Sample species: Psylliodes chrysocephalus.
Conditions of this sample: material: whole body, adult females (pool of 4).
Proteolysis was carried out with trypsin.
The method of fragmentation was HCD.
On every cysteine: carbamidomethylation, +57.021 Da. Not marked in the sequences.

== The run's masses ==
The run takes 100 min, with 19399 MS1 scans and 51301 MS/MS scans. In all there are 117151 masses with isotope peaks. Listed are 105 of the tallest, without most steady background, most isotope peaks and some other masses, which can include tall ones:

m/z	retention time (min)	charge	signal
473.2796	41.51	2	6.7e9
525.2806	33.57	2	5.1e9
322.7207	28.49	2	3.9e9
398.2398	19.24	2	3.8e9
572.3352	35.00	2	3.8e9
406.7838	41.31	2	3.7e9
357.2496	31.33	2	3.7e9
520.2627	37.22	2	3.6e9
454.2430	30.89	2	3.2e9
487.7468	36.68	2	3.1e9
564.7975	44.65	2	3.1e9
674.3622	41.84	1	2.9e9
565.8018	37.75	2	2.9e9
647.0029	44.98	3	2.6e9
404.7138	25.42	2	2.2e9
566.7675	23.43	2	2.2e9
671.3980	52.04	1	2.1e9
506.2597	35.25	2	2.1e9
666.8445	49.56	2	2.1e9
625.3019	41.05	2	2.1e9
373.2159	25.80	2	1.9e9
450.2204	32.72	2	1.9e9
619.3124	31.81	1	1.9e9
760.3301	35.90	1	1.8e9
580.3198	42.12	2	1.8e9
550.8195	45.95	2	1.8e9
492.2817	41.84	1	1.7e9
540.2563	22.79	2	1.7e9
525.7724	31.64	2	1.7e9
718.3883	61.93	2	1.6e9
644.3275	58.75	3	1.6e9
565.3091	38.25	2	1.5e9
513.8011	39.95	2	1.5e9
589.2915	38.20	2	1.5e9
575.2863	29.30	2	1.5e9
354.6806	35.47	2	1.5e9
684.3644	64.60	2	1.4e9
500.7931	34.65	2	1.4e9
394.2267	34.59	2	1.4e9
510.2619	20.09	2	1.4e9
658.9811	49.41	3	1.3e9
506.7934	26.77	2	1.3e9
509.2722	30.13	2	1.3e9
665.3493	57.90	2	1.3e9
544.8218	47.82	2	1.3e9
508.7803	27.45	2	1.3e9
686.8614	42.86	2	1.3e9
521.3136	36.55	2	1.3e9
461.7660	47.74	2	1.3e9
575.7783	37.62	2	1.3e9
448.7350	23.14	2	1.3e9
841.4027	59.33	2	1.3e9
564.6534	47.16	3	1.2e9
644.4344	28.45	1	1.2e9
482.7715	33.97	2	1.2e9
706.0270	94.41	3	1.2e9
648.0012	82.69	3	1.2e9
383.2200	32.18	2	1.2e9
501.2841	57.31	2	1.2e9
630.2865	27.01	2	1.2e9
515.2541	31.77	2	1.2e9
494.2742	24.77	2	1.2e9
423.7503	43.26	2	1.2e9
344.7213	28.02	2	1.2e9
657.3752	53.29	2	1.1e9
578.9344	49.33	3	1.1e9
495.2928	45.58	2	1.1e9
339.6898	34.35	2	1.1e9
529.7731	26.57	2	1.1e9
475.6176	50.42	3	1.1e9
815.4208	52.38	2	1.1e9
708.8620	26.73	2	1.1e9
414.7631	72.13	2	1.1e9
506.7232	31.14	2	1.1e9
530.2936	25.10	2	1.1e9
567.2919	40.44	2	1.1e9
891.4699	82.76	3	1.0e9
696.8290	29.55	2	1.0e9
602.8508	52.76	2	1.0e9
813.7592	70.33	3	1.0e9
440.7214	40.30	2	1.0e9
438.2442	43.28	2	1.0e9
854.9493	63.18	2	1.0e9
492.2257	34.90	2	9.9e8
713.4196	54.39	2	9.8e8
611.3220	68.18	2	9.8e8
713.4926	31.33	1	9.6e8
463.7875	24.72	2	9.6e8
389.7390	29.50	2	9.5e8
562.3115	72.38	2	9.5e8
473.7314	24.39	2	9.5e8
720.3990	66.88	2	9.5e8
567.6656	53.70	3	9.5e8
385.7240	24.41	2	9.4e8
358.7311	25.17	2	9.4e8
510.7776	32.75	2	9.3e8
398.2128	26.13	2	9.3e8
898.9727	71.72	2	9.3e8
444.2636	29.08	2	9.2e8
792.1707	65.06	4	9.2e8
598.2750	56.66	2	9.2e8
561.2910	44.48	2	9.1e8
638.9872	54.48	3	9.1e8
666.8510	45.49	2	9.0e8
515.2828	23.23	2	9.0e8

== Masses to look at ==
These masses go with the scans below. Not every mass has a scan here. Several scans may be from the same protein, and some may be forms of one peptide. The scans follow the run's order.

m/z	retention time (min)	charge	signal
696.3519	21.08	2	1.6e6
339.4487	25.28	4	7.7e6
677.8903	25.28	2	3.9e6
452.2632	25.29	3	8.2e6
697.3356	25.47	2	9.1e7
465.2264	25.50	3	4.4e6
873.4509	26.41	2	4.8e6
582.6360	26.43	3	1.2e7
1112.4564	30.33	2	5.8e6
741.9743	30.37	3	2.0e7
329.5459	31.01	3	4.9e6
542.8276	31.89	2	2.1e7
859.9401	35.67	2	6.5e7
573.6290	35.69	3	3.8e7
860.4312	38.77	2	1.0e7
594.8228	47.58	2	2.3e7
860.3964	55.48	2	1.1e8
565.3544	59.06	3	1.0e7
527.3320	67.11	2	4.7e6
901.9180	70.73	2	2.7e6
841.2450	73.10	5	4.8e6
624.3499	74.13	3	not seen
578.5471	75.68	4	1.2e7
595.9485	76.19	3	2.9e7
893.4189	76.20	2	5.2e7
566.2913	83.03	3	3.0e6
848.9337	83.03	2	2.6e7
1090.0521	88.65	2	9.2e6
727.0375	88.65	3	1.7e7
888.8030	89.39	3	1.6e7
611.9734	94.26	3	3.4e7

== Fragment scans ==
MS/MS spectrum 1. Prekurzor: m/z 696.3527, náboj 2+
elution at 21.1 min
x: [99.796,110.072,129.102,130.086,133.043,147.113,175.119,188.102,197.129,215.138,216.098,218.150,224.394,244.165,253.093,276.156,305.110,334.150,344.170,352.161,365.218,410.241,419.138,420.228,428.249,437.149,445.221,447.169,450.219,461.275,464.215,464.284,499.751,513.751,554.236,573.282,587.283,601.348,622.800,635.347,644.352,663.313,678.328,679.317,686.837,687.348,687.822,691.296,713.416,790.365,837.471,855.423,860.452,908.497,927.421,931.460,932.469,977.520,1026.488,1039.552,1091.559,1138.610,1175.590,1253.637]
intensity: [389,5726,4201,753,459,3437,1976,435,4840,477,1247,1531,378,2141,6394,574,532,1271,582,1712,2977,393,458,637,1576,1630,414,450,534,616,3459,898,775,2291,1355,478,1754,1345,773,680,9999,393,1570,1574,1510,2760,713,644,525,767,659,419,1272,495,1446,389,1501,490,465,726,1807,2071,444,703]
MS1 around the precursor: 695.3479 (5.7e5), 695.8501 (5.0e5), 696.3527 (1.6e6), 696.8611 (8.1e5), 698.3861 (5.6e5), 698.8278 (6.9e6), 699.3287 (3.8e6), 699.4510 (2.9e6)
Matched peaks:
  110.07 immonium H
  129.10 y1-H2O
  130.09 y1-NH3
  147.11 y1
  218.15 y2
  253.09 b2
  334.15 b3-H2O
  352.16 b3
  365.22 y3
  464.22 b8²⁺
  464.28 y4
  513.75 b9²⁺
  554.24 b5
  587.28 b10²⁺
  601.35 y5
  622.80 b11²⁺
  687.35 p-NH3²⁺
  691.30 b6
  790.37 b7
  837.47 y7
  908.50 y8
  927.42 b8
  1026.49 b9
  1039.55 y9
  1138.61 y10
  1253.64 y11
Assignment: HDVMAHVHVFAK as its M+1 isotope
Certainty: high
Source protein: Adenylosuccinate lyase (PSYICH_LOCUS4437, A0A9P0CN10)

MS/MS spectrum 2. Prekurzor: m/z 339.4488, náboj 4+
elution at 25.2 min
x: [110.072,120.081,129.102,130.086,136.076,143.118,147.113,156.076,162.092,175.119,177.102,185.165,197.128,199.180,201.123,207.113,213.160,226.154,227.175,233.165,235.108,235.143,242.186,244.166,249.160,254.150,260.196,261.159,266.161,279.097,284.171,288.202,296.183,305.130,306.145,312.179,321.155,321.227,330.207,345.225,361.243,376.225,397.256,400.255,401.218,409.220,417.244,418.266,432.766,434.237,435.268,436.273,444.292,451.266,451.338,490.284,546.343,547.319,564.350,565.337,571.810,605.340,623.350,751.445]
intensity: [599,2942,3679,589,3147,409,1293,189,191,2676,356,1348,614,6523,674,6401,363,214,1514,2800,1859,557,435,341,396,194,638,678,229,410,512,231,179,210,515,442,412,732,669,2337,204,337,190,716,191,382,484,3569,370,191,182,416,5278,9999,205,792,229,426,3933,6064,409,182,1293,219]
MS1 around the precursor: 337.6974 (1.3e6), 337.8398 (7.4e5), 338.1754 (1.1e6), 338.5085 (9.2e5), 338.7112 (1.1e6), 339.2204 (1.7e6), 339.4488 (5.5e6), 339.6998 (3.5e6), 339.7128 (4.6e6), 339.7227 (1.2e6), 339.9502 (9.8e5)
Matched peaks:
  110.07 immonium H
  129.10 y1-H2O
  130.09 y1-NH3
  136.08 immonium Y
  147.11 y1
  185.17 a2
  213.16 b2
  266.16 y2-H2O
  284.17 y2
  312.18 y5²⁺
  376.23 b3
  397.26 y3
  432.77 y7²⁺
  490.28 y8²⁺
  571.81 y9²⁺
  605.34 y5-H2O
  623.35 y5
  751.45 y6
Assignment: LVYDIKPEIHK
Certainty: high
Source protein: V-type proton ATPase subunit G (PSYICH_LOCUS2577, A0A9P0CMW5)

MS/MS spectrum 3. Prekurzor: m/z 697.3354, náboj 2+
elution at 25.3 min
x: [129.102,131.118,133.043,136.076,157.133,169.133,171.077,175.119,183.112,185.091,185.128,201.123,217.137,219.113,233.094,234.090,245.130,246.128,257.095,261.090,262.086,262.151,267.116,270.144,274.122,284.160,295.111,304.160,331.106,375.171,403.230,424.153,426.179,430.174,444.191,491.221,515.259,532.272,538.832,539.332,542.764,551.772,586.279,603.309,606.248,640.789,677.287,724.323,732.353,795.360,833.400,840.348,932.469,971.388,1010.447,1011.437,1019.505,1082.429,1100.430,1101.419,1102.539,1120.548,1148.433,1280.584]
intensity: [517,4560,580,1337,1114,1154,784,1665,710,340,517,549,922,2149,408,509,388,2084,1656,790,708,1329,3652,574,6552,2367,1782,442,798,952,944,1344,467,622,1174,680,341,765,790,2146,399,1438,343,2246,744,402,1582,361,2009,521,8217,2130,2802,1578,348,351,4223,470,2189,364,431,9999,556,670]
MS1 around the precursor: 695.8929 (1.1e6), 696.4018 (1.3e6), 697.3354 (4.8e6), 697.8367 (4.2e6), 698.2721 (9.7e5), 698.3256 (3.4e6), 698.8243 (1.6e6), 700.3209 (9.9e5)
Matched peaks:
  133.04 immonium C(cam)
  175.12 y1
  183.11 int. VT-H2O
  201.12 int. VT
  234.09 int. CT-CO
  246.13 a2
  262.09 int. CT
  274.12 b2
  304.16 y2
  375.17 b3
  403.23 y3
  444.19 b4-H2O
  532.27 y4
  551.77 y10-H2O²⁺
  586.28 y5-NH3
  603.31 y5
  640.79 y11²⁺
  732.35 y6
  833.40 y7
  932.47 y8
  1019.51 y9
  1102.54 y10-H2O
  1120.55 y10
  1280.58 y11
Assignment: LCTSVTEAEVER
Certainty: very high
Source protein: Mitochondrial-processing peptidase subunit beta (PSYICH_LOCUS8300, A0A9P0CSJ0)

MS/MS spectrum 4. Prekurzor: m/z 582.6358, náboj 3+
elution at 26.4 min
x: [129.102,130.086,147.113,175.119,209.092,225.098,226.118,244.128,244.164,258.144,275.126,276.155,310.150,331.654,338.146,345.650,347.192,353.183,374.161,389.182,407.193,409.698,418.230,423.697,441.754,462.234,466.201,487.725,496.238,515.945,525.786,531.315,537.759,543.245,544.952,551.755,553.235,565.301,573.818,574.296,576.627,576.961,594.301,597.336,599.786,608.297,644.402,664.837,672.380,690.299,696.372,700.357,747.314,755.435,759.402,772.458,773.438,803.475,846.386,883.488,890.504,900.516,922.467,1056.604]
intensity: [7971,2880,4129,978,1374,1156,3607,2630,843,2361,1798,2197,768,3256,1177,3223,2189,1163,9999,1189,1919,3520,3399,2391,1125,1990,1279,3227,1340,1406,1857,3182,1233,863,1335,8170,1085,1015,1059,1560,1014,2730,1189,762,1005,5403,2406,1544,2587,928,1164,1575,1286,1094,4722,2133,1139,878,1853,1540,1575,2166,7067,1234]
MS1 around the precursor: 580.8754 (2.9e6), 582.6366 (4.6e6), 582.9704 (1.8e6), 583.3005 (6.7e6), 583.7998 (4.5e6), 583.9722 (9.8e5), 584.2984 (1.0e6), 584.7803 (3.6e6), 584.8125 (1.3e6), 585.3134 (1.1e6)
Matched peaks:
  129.10 y1-H2O
  130.09 y1-NH3
  147.11 y1
  225.10 int. SH
  258.14 y2-H2O
  276.16 y2
  310.15 a3
  338.15 b3
  345.65 b6²⁺
  347.19 y3
  374.16 b7²⁺
  418.23 y4
  423.70 b8²⁺
  441.75 y8-H2O²⁺
  466.20 b4
  487.73 b9²⁺
  515.95 y14³⁺
  531.32 y5
  543.25 b10-NH3²⁺
  544.95 y15³⁺
  551.76 b10²⁺
  553.24 b5
  576.63 p-H2O³⁺
  576.96 p-NH3³⁺
  597.34 y11²⁺
  599.79 b11-NH3²⁺
  608.30 b11²⁺
  644.40 y6
  664.84 b12²⁺
  690.30 b6
  696.37 y13-NH3²⁺
  700.36 b13²⁺
  747.31 b7
  755.44 y7-NH3
  772.46 y7
  846.39 b8
  883.49 y8-NH3
  900.52 y8
  1056.60 y10
Assignment: [Acetyl]-ASHQSHGVQQLLAAEK
Certainty: very high
Source protein: V-type proton ATPase subunit G (PSYICH_LOCUS2577, A0A9P0CMW5)
Likely also present: DKYSPIWEK, 2+, precursor 583.30. Ions: b2 244.13, b3 407.19, y3 462.23, y6 759.40, y7 922.47

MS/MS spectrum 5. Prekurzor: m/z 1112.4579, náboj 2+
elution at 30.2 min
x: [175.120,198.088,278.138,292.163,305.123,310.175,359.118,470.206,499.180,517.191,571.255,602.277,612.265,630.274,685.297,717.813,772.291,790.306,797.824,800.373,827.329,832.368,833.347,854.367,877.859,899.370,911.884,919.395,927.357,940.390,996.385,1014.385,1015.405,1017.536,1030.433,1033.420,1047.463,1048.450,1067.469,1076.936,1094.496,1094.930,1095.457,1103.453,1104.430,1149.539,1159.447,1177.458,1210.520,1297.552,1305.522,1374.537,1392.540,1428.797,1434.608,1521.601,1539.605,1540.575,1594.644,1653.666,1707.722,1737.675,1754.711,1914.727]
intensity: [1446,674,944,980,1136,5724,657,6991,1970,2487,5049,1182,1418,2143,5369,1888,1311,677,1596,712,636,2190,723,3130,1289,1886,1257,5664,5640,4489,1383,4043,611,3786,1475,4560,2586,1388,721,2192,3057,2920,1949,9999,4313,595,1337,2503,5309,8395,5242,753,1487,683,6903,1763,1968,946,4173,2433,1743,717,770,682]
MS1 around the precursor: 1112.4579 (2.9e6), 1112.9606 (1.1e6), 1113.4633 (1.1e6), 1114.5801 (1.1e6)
Matched peaks:
  198.09 b3-H2O
  292.16 y2-H2O
  310.18 y2
  359.12 int. GEGD
  470.21 y3
  499.18 b6-H2O
  517.19 b6
  571.26 y4
  602.28 a7
  612.27 b7-H2O
  630.27 b7
  685.30 y5
  717.81 y11²⁺
  772.29 b8-H2O
  790.31 b8
  797.82 y12²⁺
  827.33 b15²⁺
  832.37 y6
  854.37 y13²⁺
  877.86 b16²⁺
  899.37 a9
  911.88 y14²⁺
  919.40 y7
  927.36 b9
  940.39 y15²⁺
  996.39 b10-H2O
  1014.39 b10
  1030.43 y8-NH3
  1033.42 y17²⁺
  1047.46 y8
  1076.94 y18²⁺
  1103.45 p-H2O²⁺
  1159.45 b11-H2O
  1177.46 b11
  1210.52 y9
  1297.55 y10
  1305.52 b12
  1374.54 b13-H2O
  1392.54 b13
  1434.61 y11
  1521.60 b14-H2O
  1539.61 b14
  1594.64 y12
  1653.67 b15
  1707.72 y13
  1737.68 b16-NH3
  1754.71 b16
  1914.73 b17
Assignment: ASGEGDLCHSYQSFNTCYK
Certainty: very high
Source protein: Mitochondrial-processing peptidase subunit beta (PSYICH_LOCUS8300, A0A9P0CSJ0)

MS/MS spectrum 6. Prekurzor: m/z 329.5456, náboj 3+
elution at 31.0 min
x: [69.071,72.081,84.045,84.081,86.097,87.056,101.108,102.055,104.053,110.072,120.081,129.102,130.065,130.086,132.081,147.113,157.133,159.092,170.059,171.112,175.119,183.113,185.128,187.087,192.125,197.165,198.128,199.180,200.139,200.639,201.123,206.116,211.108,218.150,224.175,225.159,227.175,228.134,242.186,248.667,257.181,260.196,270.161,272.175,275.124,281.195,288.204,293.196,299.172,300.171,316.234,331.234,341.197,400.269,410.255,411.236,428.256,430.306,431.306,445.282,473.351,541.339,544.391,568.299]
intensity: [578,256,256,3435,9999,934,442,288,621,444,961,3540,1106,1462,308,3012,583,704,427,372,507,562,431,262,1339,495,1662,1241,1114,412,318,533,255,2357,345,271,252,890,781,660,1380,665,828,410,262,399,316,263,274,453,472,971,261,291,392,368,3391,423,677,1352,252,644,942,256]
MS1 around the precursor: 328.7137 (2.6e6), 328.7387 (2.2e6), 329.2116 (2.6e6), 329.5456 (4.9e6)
Matched peaks:
  84.08 immonium K-NH3
  86.10 immonium L/I
  87.06 immonium N
  101.11 a1
  129.10 y1-H2O
  130.09 y1-NH3
  147.11 y1
  157.13 int. LA-CO
  159.09 immonium W
  185.13 int. LA
  200.14 y2-H2O
  201.12 y2-NH3
  218.15 y2
  224.18 b2-H2O
  225.16 b2-NH3
  228.13 int. IN
  242.19 b2
  272.18 int. LW-CO
  299.17 int. NLA
  300.17 int. LW
  331.23 y3
  400.27 a3
  410.26 b3-H2O
  411.24 b3-NH3
Assignment: KLWINLAK as its M+1 isotope
Certainty: very high
Source protein: Adenylosuccinate lyase (PSYICH_LOCUS4437, A0A9P0CN10)

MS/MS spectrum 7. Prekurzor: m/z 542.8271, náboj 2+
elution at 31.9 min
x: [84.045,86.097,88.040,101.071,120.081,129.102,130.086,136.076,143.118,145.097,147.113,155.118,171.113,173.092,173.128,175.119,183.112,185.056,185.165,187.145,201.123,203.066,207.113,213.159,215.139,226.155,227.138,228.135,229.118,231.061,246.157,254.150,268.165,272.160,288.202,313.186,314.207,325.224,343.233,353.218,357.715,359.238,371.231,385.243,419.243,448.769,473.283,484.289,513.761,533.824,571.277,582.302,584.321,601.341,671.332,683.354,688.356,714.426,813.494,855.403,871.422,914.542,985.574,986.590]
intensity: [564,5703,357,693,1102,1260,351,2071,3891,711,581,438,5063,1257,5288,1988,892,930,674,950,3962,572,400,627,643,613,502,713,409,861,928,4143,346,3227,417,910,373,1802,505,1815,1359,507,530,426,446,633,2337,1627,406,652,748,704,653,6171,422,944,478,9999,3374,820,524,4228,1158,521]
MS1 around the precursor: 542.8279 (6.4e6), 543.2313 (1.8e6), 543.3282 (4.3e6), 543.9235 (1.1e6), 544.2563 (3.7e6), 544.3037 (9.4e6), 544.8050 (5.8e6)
Matched peaks:
  84.05 immonium Q-NH3
  86.10 immonium L/I
  101.07 immonium Q
  143.12 a2
  145.10 int. AT-CO
  171.11 b2
  173.09 int. AT
  173.13 int. TV-CO
  175.12 y1
  183.11 int. TV-H2O
  185.17 int. VI-CO
  201.12 int. TV
  213.16 int. VI
  228.14 int. NL
  246.16 y2
  254.15 b3-H2O
  272.16 b3
  314.21 int. TVI
  343.23 a4
  353.22 b4-H2O
  357.72 y6²⁺
  359.24 y3
  371.23 b4
  385.24 int. ATVI
  448.77 y8-H2O²⁺
  473.28 y4
  484.29 y9-H2O²⁺
  533.82 p-H2O²⁺
  584.32 y5-NH3
  601.34 y5
  714.43 y6
  813.49 y7
  914.54 y8
  985.57 y9
Assignment: VATVIQNLAR
Certainty: very high
Source protein: Adenylosuccinate lyase (PSYICH_LOCUS4437, A0A9P0CN10)

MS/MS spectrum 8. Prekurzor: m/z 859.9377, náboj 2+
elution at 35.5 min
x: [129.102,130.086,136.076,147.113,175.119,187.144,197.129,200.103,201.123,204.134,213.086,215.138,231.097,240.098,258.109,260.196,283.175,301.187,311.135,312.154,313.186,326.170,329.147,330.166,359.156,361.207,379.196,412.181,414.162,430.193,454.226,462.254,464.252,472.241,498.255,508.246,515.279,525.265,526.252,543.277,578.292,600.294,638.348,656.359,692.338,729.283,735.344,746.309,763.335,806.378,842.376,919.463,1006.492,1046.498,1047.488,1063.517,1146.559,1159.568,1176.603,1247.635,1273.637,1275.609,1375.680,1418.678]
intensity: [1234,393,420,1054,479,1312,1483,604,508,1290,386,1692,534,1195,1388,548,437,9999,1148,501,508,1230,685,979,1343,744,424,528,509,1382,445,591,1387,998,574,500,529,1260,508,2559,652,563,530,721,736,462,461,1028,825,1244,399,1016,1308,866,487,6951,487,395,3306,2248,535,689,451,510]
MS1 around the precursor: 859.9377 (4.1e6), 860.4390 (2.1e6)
Matched peaks:
  129.10 y1-H2O
  130.09 y1-NH3
  136.08 immonium Y
  147.11 y1
  187.14 a2
  197.13 b2-H2O
  200.10 int. QA
  201.12 int. SL
  204.13 y2
  213.09 int. TE-H2O
  215.14 b2
  231.10 int. TE
  240.10 int. EQ-H2O
  258.11 int. EQ
  283.18 y3-H2O
  301.19 y3
  311.14 int. EQA-H2O
  313.19 int. QAL
  326.17 b3-H2O
  329.15 int. EQA
  359.16 int. TEQ
  430.19 int. TEQA
  454.23 b4-H2O
  464.25 y4
  472.24 b4
  515.28 a5
  525.27 b5-H2O
  526.25 b5-NH3
  543.28 b5
  578.29 y5
  638.35 b6-H2O
  656.36 b6
  692.34 y6
  806.38 y7
  919.46 y8
  1006.49 y9
  1046.50 y10-NH3
  1063.52 y10
  1159.57 y11-NH3
  1176.60 y11
  1247.64 y12
  1418.68 b13
Assignment: LTEQALGSLNNNYPGK
Certainty: very high
Source protein: Mitochondrial-processing peptidase subunit beta (PSYICH_LOCUS8300, A0A9P0CSJ0)

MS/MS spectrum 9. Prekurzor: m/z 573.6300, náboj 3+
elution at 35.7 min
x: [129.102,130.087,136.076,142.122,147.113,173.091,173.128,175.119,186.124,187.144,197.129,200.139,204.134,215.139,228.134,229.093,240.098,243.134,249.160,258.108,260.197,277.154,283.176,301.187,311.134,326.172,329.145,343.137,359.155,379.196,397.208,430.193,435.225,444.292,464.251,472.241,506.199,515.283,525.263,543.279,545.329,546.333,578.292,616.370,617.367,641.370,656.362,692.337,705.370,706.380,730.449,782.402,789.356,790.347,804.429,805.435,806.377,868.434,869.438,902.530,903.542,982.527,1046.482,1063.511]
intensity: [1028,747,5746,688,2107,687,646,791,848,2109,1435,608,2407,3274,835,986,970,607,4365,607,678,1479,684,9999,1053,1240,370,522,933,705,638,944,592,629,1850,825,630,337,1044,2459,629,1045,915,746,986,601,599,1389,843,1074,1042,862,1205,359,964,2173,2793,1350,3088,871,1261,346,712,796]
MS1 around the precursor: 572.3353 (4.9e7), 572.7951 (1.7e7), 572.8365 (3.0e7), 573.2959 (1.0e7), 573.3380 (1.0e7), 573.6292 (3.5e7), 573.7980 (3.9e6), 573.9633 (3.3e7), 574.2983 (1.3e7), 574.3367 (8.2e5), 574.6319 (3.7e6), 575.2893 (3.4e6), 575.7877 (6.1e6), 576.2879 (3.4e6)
Same neutral mass as scan 8, at another charge and at about the same time. Shared peaks include that scan's y1, y2, y3, y4, y5, y6, y7 and y10.
Matched peaks:
  129.10 y1-H2O
  130.09 y1-NH3
  136.08 immonium Y
  147.11 y1
  186.12 y2-H2O
  187.14 a2
  197.13 b2-H2O
  200.14 int. LN-CO
  204.13 y2
  215.14 b2
  228.13 int. LN
  229.09 int. NN
  240.10 int. EQ-H2O
  258.11 int. EQ
  283.18 y3-H2O
  301.19 y3
  311.13 int. EQA-H2O
  326.17 b3-H2O
  329.15 int. EQA
  343.14 int. NNN
  359.16 int. TEQ
  430.19 int. TEQA
  464.25 y4
  472.24 b4
  506.20 int. NNNY
  515.28 a5
  525.26 b5-H2O
  543.28 b5
  578.29 y5
  656.36 b6
  692.34 y6
  782.40 b8-H2O
  789.36 y7-NH3
  806.38 y7
  1046.48 y10-NH3
  1063.51 y10
Assignment: LTEQALGSLNNNYPGK
Certainty: very high
Source protein: Mitochondrial-processing peptidase subunit beta (PSYICH_LOCUS8300, A0A9P0CSJ0)

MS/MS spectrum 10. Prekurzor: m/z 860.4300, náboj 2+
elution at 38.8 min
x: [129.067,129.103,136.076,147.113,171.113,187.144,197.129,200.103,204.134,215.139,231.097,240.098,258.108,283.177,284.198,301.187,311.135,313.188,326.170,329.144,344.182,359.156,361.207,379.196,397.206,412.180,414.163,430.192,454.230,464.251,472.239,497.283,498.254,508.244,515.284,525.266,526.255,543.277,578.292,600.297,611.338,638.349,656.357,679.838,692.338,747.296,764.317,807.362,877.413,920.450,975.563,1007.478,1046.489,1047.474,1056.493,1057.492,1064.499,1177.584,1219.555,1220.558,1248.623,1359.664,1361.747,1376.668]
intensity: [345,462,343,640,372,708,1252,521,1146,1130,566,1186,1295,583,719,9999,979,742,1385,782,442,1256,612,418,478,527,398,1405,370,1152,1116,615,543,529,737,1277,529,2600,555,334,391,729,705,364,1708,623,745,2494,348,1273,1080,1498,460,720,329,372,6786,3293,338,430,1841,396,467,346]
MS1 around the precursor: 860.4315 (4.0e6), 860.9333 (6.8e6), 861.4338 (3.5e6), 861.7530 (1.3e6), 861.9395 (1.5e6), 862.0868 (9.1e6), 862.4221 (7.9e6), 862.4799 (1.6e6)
Relative to scan 9, this peptide measures about 0.98 Da heavier. The peaks in common include that scan's b5, b6, y1, y2, y3, y4, y5 and y6. Moved by the same mass: that scan's y7 to 807.36, y10 to 1064.50.
Matched peaks:
  129.10 y1-H2O
  136.08 immonium Y
  147.11 y1
  171.11 int. LG
  187.14 a2
  197.13 b2-H2O
  200.10 int. QA
  204.13 y2
  215.14 b2
  231.10 int. TE
  240.10 int. EQ-H2O
  258.11 int. EQ
  283.18 y3-H2O
  301.19 y3
  311.14 int. EQA-H2O
  313.19 int. QAL
  326.17 b3-H2O
  329.14 int. EQA
  344.18 b3
  359.16 int. TEQ
  430.19 int. TEQA
  454.23 b4-H2O
  464.25 y4
  472.24 b4
  515.28 a5
  525.27 b5-H2O
  526.26 b5-NH3
  543.28 b5
  578.29 y5
  638.35 b6-H2O
  656.36 b6
  679.84 y13-H2O²⁺
  692.34 y6
  807.36 y7
  920.45 y8
  1007.48 y9
  1046.49 y10-H2O
  1047.47 y10-NH3
  1064.50 y10
  1177.58 y11
  1248.62 y12
  1359.66 y13-NH3
  1376.67 y13
Assignment: LTEQALGSLN[Deamidated]NNYPGK
Certainty: high
Source protein: Mitochondrial-processing peptidase subunit beta (PSYICH_LOCUS8300, A0A9P0CSJ0)

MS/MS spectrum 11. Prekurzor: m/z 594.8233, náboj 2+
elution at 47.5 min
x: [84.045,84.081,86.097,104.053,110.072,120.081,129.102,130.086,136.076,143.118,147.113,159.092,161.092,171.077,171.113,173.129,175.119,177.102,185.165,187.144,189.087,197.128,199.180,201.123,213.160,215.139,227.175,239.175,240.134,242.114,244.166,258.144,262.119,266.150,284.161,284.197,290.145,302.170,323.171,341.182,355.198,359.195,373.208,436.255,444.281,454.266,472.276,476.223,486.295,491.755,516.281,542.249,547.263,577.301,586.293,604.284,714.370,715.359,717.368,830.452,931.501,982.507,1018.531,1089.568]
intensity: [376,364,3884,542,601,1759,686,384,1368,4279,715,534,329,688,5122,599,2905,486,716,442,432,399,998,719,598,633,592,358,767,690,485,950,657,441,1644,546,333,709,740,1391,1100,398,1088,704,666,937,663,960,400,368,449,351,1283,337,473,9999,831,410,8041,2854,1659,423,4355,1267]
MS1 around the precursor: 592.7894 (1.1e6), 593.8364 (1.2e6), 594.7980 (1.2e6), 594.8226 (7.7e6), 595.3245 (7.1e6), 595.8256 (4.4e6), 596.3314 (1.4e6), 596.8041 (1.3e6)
Matched peaks:
  86.10 immonium L/I
  143.12 a2
  159.09 immonium W
  161.09 int. ST-CO
  171.08 int. ST-H2O
  171.11 b2
  175.12 y1
  187.14 int. TL-CO
  189.09 int. ST
  197.13 int. TL-H2O
  199.18 int. LL-CO
  215.14 int. TL
  227.18 int. LL
  240.13 b3-H2O
  258.14 b3
  284.16 int. STL-H2O
  284.20 int. LLG
  290.15 y2
  302.17 int. STL
  341.18 b4-H2O
  359.20 b4
  373.21 int. ASTL
  444.28 a5
  454.27 b5-H2O
  472.28 b5
  476.22 y3
  547.26 y4
  604.28 y5
  717.37 y6
  830.45 y7
  931.50 y8
  1018.53 y9
  1089.57 y10
Assignment: VASTLLGAWDR
Certainty: very high
Source protein: Mitochondrial-processing peptidase subunit beta (PSYICH_LOCUS8300, A0A9P0CSJ0)

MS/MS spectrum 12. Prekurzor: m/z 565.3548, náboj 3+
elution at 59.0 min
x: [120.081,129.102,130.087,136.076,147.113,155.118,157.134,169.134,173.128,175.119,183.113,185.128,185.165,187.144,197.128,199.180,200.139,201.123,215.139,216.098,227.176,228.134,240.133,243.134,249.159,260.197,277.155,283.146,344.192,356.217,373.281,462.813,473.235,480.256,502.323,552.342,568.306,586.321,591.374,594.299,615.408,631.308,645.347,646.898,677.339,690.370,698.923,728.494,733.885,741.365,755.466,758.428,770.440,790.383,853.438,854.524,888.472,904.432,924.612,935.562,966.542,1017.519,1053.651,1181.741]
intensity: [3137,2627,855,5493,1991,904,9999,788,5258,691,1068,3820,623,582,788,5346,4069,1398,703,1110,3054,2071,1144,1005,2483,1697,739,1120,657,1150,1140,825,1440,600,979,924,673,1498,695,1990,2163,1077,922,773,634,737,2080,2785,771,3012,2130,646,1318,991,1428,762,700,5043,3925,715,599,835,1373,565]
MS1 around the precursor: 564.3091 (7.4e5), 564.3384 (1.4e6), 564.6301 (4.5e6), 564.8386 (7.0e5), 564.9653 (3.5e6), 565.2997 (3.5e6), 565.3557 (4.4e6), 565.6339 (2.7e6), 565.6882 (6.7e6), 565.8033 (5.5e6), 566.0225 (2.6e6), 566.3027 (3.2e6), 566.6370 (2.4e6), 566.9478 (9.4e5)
Matched peaks:
  129.10 y1-H2O
  130.09 y1-NH3
  147.11 y1
  157.13 a2
  185.13 b2
  187.14 y3²⁺
  260.20 y2
  344.19 int. SQK
  356.22 int. ILE
  373.28 y3
  462.81 y8²⁺
  473.24 int. SQKE
  502.32 y4
  552.34 int. PVILE
  591.37 y10²⁺
  615.41 y5
  646.90 y11-NH3²⁺
  698.92 y12²⁺
  728.49 y6
  755.47 y13²⁺
  770.44 b7
  924.61 y8
  1053.65 y9
  1181.74 y10
Assignment: AIISQKEPVILEILK
Certainty: very high
Source protein: V-type proton ATPase subunit G (PSYICH_LOCUS2577, A0A9P0CMW5)
Likely also present: LIYFNFTGR, 2+, precursor 565.80. Ions: y1 175.12, b2 227.18, y4 480.26, y5 594.30, y6 741.37, y7 904.43, y8 1017.52

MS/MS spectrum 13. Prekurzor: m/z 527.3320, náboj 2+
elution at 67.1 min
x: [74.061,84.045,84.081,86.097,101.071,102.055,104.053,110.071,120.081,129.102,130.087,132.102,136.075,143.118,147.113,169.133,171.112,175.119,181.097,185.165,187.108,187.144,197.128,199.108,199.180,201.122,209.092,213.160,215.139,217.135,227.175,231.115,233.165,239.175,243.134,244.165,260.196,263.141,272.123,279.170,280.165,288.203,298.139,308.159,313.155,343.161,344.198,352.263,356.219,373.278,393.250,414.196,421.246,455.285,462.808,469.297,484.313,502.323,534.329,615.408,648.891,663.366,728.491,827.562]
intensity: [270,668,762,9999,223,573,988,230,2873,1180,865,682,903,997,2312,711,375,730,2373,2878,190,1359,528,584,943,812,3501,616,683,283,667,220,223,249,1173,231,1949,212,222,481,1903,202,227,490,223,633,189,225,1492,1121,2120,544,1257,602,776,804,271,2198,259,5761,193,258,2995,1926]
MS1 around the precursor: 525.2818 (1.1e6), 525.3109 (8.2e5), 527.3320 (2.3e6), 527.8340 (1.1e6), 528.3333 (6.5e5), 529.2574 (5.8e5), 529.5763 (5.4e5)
Compared with scan 12, this peptide measures about 640.39 Da lighter. Recurring here: that scan's y1, y2, y3, y4, y5, y6 and y8²⁺.
Matched peaks:
  84.05 immonium E-H2O
  84.08 immonium K-NH3
  86.10 immonium L/I
  102.06 a1
  129.10 y1-H2O
  130.09 y1-NH3
  147.11 y1
  169.13 int. PV-CO
  185.17 int. VI-CO
  197.13 int. PV
  199.11 a2
  199.18 int. IL-CO
  209.09 b2-H2O
  213.16 int. VI
  215.14 int. LE-CO
  227.18 int. IL
  243.13 int. LE
  260.20 y2
  308.16 b3-H2O
  356.22 int. ILE
  373.28 y3
  421.25 b4-H2O
  455.29 int. VILE
  462.81 y8²⁺
  484.31 y4-H2O
  502.32 y4
  534.33 b5-H2O
  615.41 y5
  663.37 b6-H2O
  728.49 y6
  827.56 y7
Assignment: EPVILEILK
Certainty: very high
Source protein: V-type proton ATPase subunit G (PSYICH_LOCUS2577, A0A9P0CMW5)

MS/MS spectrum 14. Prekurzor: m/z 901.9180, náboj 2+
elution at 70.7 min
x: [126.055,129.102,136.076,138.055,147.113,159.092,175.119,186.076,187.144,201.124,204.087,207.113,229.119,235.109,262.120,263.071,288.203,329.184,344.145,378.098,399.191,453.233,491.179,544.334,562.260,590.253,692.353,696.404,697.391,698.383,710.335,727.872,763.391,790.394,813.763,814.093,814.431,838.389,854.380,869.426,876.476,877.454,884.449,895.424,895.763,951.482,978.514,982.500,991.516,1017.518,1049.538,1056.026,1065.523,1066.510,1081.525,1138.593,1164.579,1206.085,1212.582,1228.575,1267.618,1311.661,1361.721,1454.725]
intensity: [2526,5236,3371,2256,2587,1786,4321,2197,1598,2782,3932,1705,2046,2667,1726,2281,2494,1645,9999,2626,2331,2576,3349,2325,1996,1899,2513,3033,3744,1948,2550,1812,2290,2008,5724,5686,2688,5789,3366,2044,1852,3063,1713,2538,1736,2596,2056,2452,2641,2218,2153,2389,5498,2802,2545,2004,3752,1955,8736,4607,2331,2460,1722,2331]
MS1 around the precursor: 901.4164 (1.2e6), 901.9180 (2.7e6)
Matched peaks:
  175.12 y1
  201.12 a2
  229.12 b2
  344.15 b3
  378.10 int. DDM[Oxidation]
  453.23 y3
  491.18 b4
  562.26 a5
  590.25 b5
  710.34 y5
  838.39 y6
  869.43 p-CH4SO²⁺
  951.48 y7
  1065.52 y8
  1212.58 y9
  1311.66 y10
Assignment: LDDM[Oxidation]VFNIQQEFMR as its M+1 isotope
Certainty: very high
Source protein: Mitochondrial-processing peptidase subunit beta (PSYICH_LOCUS8300, A0A9P0CSJ0)

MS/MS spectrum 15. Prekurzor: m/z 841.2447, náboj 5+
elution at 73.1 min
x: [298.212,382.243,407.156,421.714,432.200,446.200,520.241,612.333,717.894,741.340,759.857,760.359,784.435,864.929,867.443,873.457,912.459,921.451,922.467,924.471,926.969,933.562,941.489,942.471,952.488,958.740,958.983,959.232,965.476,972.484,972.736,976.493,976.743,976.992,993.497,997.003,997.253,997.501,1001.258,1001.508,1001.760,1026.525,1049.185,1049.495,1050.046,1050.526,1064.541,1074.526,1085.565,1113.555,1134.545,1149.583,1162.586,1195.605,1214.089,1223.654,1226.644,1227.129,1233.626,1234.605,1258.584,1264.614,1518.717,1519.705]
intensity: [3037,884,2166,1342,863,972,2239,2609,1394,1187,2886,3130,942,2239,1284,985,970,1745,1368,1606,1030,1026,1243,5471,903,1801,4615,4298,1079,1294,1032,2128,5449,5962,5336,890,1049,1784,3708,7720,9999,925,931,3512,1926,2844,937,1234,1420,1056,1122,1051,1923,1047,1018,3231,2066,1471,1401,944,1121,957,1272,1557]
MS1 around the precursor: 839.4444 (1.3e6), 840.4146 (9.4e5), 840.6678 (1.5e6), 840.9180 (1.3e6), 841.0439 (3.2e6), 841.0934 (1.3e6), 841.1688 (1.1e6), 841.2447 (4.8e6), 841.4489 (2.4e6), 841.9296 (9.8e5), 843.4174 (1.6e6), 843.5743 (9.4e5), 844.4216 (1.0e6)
Matched peaks:
  298.21 b3
  382.24 int. PGKV
  421.71 y7²⁺
  432.20 y3
  612.33 y11²⁺
  864.93 y15²⁺
  912.46 y16-H2O²⁺
  924.47 y8-NH3
  941.49 y8
  993.50 y18²⁺
  1050.05 y19²⁺
  1085.57 y20²⁺
  1149.58 y21²⁺
  1214.09 y22²⁺
  1223.65 y11
  1264.61 y23²⁺
Assignment: VVVAGAGGINHDELVKLTEQALGSLNNNYPGKVPEIAPCR as its M+2 isotope
Certainty: high
Source protein: Mitochondrial-processing peptidase subunit beta (PSYICH_LOCUS8300, A0A9P0CSJ0)

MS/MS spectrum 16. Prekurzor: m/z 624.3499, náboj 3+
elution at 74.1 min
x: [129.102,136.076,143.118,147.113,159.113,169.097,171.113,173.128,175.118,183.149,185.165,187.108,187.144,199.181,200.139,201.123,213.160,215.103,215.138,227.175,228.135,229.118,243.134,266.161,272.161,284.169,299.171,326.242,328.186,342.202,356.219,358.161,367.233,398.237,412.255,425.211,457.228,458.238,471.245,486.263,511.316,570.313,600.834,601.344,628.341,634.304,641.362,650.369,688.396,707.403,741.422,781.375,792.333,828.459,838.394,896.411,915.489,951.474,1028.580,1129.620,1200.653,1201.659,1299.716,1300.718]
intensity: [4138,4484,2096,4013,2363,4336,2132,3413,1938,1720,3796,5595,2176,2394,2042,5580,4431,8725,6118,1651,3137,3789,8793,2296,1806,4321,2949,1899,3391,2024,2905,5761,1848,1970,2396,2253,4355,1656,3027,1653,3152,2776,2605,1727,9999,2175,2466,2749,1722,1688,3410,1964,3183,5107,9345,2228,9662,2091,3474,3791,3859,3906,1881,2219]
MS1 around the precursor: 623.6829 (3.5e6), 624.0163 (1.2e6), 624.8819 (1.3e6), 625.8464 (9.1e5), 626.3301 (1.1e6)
Matched peaks:
  129.10 y1-H2O
  147.11 y1
  187.11 a2
  215.10 b2
  266.16 y2-H2O
  272.16 int. VAT
  284.17 y2
  328.19 b3
  342.20 int. EIV
  356.22 int. LEI
  358.16 int. DLE
  425.21 int. SSIH
  457.23 b4
  471.25 int. DLEI
  570.31 b5
  600.83 y12²⁺
  628.34 y6
  641.36 y13-H2O²⁺
  650.37 y13²⁺
  741.42 y7
  828.46 y8
  915.49 y9
  1028.58 y10
  1129.62 y11
  1200.65 y12
  1201.66 y12 iso1
  1299.72 y13
  1300.72 y13 iso1
Assignment: VDLEIVATLSSLGSSIHK as its M+2 isotope
Certainty: very high
Source protein: Adenylosuccinate lyase (PSYICH_LOCUS4437, A0A9P0CN10)

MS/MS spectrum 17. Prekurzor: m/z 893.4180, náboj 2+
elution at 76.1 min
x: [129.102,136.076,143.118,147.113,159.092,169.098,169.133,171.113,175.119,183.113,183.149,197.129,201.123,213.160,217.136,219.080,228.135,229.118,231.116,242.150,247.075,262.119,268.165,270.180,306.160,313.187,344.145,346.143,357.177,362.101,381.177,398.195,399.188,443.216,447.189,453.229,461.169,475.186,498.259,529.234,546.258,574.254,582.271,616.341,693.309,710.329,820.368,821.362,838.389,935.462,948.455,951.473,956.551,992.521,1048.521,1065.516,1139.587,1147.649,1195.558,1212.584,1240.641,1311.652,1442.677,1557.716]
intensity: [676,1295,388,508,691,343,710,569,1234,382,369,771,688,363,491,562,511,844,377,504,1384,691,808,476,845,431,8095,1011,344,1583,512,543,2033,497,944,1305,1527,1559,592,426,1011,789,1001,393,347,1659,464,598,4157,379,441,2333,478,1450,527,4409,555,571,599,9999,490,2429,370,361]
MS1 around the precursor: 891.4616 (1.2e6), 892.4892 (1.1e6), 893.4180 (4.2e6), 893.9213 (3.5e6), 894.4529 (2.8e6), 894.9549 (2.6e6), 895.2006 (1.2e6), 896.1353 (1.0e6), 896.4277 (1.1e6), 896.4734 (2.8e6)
Matched peaks:
  175.12 y1
  201.12 a2
  219.08 int. DM-CO
  228.14 int. NI
  229.12 b2
  231.12 int. MV
  242.15 int. IQ
  247.08 int. DM
  262.12 int. FN
  306.16 y2
  344.15 b3
  346.14 int. DMV
  362.10 int. DDM
  447.19 a4
  453.23 y3
  461.17 int. DDMV
  475.19 b4
  546.26 a5
  574.25 b5
  582.27 y4
  693.31 y5-NH3
  710.33 y5
  821.36 y6-NH3
  838.39 y6
  948.46 b8
  951.47 y7
  1065.52 y8
  1195.56 y9-NH3
  1212.58 y9
  1311.65 y10
  1557.72 y12
Assignment: LDDMVFNIQQEFMR
Certainty: very high
Source protein: Mitochondrial-processing peptidase subunit beta (PSYICH_LOCUS8300, A0A9P0CSJ0)

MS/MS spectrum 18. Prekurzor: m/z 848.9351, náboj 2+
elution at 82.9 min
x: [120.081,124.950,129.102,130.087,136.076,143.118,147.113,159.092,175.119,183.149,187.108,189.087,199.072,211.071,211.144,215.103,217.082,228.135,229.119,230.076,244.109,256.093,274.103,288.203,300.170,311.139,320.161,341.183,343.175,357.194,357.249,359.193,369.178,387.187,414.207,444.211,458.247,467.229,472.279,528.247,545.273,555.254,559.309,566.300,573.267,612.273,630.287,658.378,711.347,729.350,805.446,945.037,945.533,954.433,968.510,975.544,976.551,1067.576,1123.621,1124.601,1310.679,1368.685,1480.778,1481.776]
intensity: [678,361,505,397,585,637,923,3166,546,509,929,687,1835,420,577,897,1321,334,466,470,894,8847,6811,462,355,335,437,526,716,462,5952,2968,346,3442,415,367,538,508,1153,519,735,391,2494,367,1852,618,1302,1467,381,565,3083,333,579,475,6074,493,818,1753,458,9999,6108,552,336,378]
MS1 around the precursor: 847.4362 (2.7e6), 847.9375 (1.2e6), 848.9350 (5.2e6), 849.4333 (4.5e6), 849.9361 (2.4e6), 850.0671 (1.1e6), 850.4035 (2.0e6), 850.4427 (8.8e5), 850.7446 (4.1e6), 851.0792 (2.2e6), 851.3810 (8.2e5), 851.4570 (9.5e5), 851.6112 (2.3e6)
Matched peaks:
  120.08 immonium F
  129.10 y1-H2O
  130.09 y1-NH3
  136.08 immonium Y
  147.11 y1
  159.09 immonium W
  183.15 int. PL-CO
  187.11 int. VS
  189.09 a2
  199.07 b2-H2O
  211.14 int. PL
  217.08 b2
  244.11 int. WG
  256.09 b3-H2O
  274.10 b3
  300.17 int. LW
  311.14 int. YF
  320.16 int. GVY
  343.18 int. WGV
  357.19 int. GLW
  357.25 y3
  359.19 a4
  369.18 b4-H2O
  387.19 b4
  467.23 int. GVYF
  472.28 y4
  545.27 a5
  555.25 b5-H2O
  559.31 y5
  573.27 b5
  612.27 b6-H2O
  630.29 b6
  658.38 y6
  711.35 b7-H2O
  729.35 b7
  805.45 y7
  968.51 y8
  1067.58 y9
  1124.60 y10
  1310.68 y11
  1480.78 y13
  1481.78 y13 iso1
Assignment: DTGLWGVYFVSDPLK
Certainty: very high
Source protein: Mitochondrial-processing peptidase subunit beta (PSYICH_LOCUS8300, A0A9P0CSJ0)

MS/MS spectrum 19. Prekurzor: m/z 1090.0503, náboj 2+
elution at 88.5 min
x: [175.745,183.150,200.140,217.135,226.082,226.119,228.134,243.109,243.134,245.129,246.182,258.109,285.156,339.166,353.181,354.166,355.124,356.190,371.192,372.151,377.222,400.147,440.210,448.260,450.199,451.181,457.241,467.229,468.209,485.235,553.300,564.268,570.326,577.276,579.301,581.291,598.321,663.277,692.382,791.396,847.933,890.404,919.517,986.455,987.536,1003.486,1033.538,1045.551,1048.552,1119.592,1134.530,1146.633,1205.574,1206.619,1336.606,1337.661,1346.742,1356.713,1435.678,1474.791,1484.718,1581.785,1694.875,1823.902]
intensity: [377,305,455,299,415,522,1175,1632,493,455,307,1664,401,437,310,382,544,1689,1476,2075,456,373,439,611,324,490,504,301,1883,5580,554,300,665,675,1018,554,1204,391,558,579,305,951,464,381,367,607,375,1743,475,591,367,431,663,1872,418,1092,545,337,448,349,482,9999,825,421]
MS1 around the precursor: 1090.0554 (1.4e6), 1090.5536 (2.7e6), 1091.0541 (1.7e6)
Matched peaks:
  200.14 a2
  217.14 int. PF-CO
  228.13 b2
  243.11 int. NQ
  243.13 int. EL
  245.13 int. PF
  246.18 y2
  258.11 int. QE
  339.17 b3-NH3
  353.18 int. QEL-H2O
  356.19 b3
  371.19 int. QEL
  372.15 int. NQE
  377.22 y3
  448.26 y4
  457.24 a4
  467.23 b4-H2O
  468.21 b4-NH3
  485.24 b4
  570.33 a5
  579.30 y5
  581.29 b5-NH3
  598.32 b5
  663.28 int. PFMSAE
  692.38 y6
  791.40 y14²⁺
  847.93 y15²⁺
  919.52 y8
  1048.55 y9
  1119.59 y10
  1206.62 y11
  1337.66 y12
  1484.72 y13
  1581.79 y14
  1694.88 y15
  1823.90 y16
Assignment: INQELPFMSAENLIMAMVK
Certainty: very high
Source protein: Adenylosuccinate lyase (PSYICH_LOCUS4437, A0A9P0CN10)

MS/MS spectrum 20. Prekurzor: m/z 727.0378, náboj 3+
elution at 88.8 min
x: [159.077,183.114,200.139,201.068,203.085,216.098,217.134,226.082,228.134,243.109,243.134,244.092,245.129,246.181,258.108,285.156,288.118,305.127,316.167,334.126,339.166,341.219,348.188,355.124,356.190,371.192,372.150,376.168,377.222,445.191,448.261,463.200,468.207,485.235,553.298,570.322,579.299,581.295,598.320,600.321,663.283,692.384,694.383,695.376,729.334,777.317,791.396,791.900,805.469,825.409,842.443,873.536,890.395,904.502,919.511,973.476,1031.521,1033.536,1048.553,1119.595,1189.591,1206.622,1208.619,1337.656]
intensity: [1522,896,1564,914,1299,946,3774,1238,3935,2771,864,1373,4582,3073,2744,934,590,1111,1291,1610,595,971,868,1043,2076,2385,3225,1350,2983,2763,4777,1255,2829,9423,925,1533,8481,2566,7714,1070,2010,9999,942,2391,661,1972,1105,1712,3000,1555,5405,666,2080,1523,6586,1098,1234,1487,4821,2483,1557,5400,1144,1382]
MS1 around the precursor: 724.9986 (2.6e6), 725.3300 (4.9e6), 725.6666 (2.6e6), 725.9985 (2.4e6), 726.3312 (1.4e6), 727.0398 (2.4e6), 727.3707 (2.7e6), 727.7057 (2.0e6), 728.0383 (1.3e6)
Same neutral mass as scan 19, at another charge and at about the same time. The peaks in common include that scan's y5, y6, y8, y9, y10, y11, y12 and y14²⁺.
Matched peaks:
  159.08 int. SA
  200.14 a2
  203.09 int. MA
  216.10 int. EN-CO
  217.13 int. PF-CO
  226.08 int. EN-H2O
  228.13 b2
  243.11 int. NQ
  243.13 int. EL
  244.09 int. EN
  245.13 int. PF
  246.18 y2
  258.11 int. QE
  288.12 int. SAE
  316.17 int. IMA
  334.13 int. MAM
  339.17 b3-NH3
  341.22 int. NLI
  356.19 b3
  371.19 int. QEL
  372.15 int. NQE
  376.17 int. PFM
  377.22 y3
  448.26 y4
  463.20 int. PFMS
  468.21 b4-NH3
  485.24 b4
  570.32 a5
  579.30 y5
  581.30 b5-NH3
  598.32 b5
  663.28 int. PFMSAE
  692.38 y6
  695.38 b6
  791.40 y14²⁺
  791.90 y14²⁺ iso1
  805.47 y7
  825.41 b7-NH3
  842.44 b7
  919.51 y8
  973.48 b8
  1031.52 y9-NH3
  1048.55 y9
  1119.60 y10
  1189.59 y11-NH3
  1206.62 y11
  1337.66 y12
Assignment: INQELPFMSAENLIMAMVK
Certainty: very high
Source protein: Adenylosuccinate lyase (PSYICH_LOCUS4437, A0A9P0CN10)

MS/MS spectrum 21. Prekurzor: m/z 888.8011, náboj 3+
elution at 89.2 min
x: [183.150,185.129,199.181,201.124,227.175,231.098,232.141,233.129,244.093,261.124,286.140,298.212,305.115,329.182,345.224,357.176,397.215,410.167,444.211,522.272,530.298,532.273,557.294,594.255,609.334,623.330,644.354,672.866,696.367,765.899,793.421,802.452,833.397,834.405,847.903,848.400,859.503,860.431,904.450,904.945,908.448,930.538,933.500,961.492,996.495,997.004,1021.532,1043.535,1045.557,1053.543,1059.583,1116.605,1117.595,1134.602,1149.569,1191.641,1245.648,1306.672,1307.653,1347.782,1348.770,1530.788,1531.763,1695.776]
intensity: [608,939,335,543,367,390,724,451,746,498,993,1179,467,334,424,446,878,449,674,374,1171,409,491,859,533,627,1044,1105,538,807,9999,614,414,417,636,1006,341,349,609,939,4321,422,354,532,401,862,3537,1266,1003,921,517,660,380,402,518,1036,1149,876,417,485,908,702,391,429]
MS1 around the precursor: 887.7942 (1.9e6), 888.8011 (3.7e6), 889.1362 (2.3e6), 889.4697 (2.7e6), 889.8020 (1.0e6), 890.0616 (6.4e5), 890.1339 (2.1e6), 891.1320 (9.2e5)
Matched peaks:
  185.13 int. LA
  199.18 int. IL-CO
  227.18 int. IL
  232.14 y2
  233.13 int. PY-CO
  261.12 int. PY
  286.14 int. LDG
  298.21 int. ILA
  345.22 y3
  397.22 y7²⁺
  594.26 b5
  609.33 y5
  623.33 b11²⁺
  696.37 y6
  765.90 b14²⁺
  793.42 y7
  908.45 y8
  1021.53 y9
  1045.56 b9
  1116.61 b10
  1117.60 y10-NH3
  1134.60 y10
  1191.64 y11
  1245.65 b11
  1306.67 y12
  1530.79 b14
  1531.76 y14-NH3
Assignment: ADPYFKPILAELDGLLDPSTYIGR
Certainty: very high
Source protein: Adenylosuccinate lyase (PSYICH_LOCUS4437, A0A9P0CN10)
Likely also present: SLQDIIAILGMDELSEDDKLTVSR, 3+, precursor 887.79. Ions: b2 201.12, b3 329.18, b4 444.21, b5 557.29, y8 933.50, y10 1149.57

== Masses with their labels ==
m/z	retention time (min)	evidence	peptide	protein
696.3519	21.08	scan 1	HDVMAHVHVFAK as its M+1 isotope	Adenylosuccinate lyase (A0A9P0CN10)
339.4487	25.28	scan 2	LVYDIKPEIHK	V-type proton ATPase subunit G (A0A9P0CMW5)
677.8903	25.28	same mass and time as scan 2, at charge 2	LVYDIKPEIHK	V-type proton ATPase subunit G (A0A9P0CMW5)
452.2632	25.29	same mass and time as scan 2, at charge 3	LVYDIKPEIHK	V-type proton ATPase subunit G (A0A9P0CMW5)
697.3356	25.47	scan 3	LCTSVTEAEVER	Mitochondrial-processing peptidase subunit beta (A0A9P0CSJ0)
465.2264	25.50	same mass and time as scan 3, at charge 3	LCTSVTEAEVER	Mitochondrial-processing peptidase subunit beta (A0A9P0CSJ0)
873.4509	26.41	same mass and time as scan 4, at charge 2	[Acetyl]-ASHQSHGVQQLLAAEK	V-type proton ATPase subunit G (A0A9P0CMW5)
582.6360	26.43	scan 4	[Acetyl]-ASHQSHGVQQLLAAEK	V-type proton ATPase subunit G (A0A9P0CMW5)
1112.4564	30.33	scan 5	ASGEGDLCHSYQSFNTCYK	Mitochondrial-processing peptidase subunit beta (A0A9P0CSJ0)
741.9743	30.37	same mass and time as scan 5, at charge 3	ASGEGDLCHSYQSFNTCYK	Mitochondrial-processing peptidase subunit beta (A0A9P0CSJ0)
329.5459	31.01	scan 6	KLWINLAK as its M+1 isotope	Adenylosuccinate lyase (A0A9P0CN10)
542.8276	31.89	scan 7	VATVIQNLAR	Adenylosuccinate lyase (A0A9P0CN10)
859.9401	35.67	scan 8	LTEQALGSLNNNYPGK	Mitochondrial-processing peptidase subunit beta (A0A9P0CSJ0)
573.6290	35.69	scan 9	LTEQALGSLNNNYPGK	Mitochondrial-processing peptidase subunit beta (A0A9P0CSJ0)
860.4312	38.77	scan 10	LTEQALGSLN[Deamidated]NNYPGK	Mitochondrial-processing peptidase subunit beta (A0A9P0CSJ0)
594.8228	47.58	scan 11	VASTLLGAWDR	Mitochondrial-processing peptidase subunit beta (A0A9P0CSJ0)
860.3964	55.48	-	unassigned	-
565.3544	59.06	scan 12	AIISQKEPVILEILK	V-type proton ATPase subunit G (A0A9P0CMW5)
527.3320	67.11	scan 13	EPVILEILK	V-type proton ATPase subunit G (A0A9P0CMW5)
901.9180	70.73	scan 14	LDDM[Oxidation]VFNIQQEFMR as its M+1 isotope	Mitochondrial-processing peptidase subunit beta (A0A9P0CSJ0)
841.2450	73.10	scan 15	VVVAGAGGINHDELVKLTEQALGSLNNNYPGKVPEIAPCR as its M+2 isotope	Mitochondrial-processing peptidase subunit beta (A0A9P0CSJ0)
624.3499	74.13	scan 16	VDLEIVATLSSLGSSIHK as its M+2 isotope	Adenylosuccinate lyase (A0A9P0CN10)
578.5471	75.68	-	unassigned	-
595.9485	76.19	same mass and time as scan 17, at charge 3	LDDMVFNIQQEFMR	Mitochondrial-processing peptidase subunit beta (A0A9P0CSJ0)
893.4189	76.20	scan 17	LDDMVFNIQQEFMR	Mitochondrial-processing peptidase subunit beta (A0A9P0CSJ0)
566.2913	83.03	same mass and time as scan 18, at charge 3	DTGLWGVYFVSDPLK	Mitochondrial-processing peptidase subunit beta (A0A9P0CSJ0)
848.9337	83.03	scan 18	DTGLWGVYFVSDPLK	Mitochondrial-processing peptidase subunit beta (A0A9P0CSJ0)
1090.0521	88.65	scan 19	INQELPFMSAENLIMAMVK	Adenylosuccinate lyase (A0A9P0CN10)
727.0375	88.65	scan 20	INQELPFMSAENLIMAMVK	Adenylosuccinate lyase (A0A9P0CN10)
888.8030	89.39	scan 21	ADPYFKPILAELDGLLDPSTYIGR	Adenylosuccinate lyase (A0A9P0CN10)
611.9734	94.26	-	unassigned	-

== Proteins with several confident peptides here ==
- Scans 1, 6, 7, 16, 19, 20 and 21: 6 peptides of Adenylosuccinate lyase (PSYICH_LOCUS4437, A0A9P0CN10). These scans cover residues 42-49, 87-98, 136-145, 247-264, 373-391 and 429-452 of its 486 residues.
- Scans 2, 4, 12 and 13: 4 peptides of V-type proton ATPase subunit G (PSYICH_LOCUS2577, A0A9P0CMW5). These scans cover residues 2-17 and 88-113 of its 117 residues.
- Scans 3, 5, 8, 9, 10, 11, 14, 15, 17 and 18: 7 peptides of Mitochondrial-processing peptidase subunit beta (PSYICH_LOCUS8300, A0A9P0CSJ0). These scans cover residues 228-267, 304-314 and 329-388 of its 430 residues.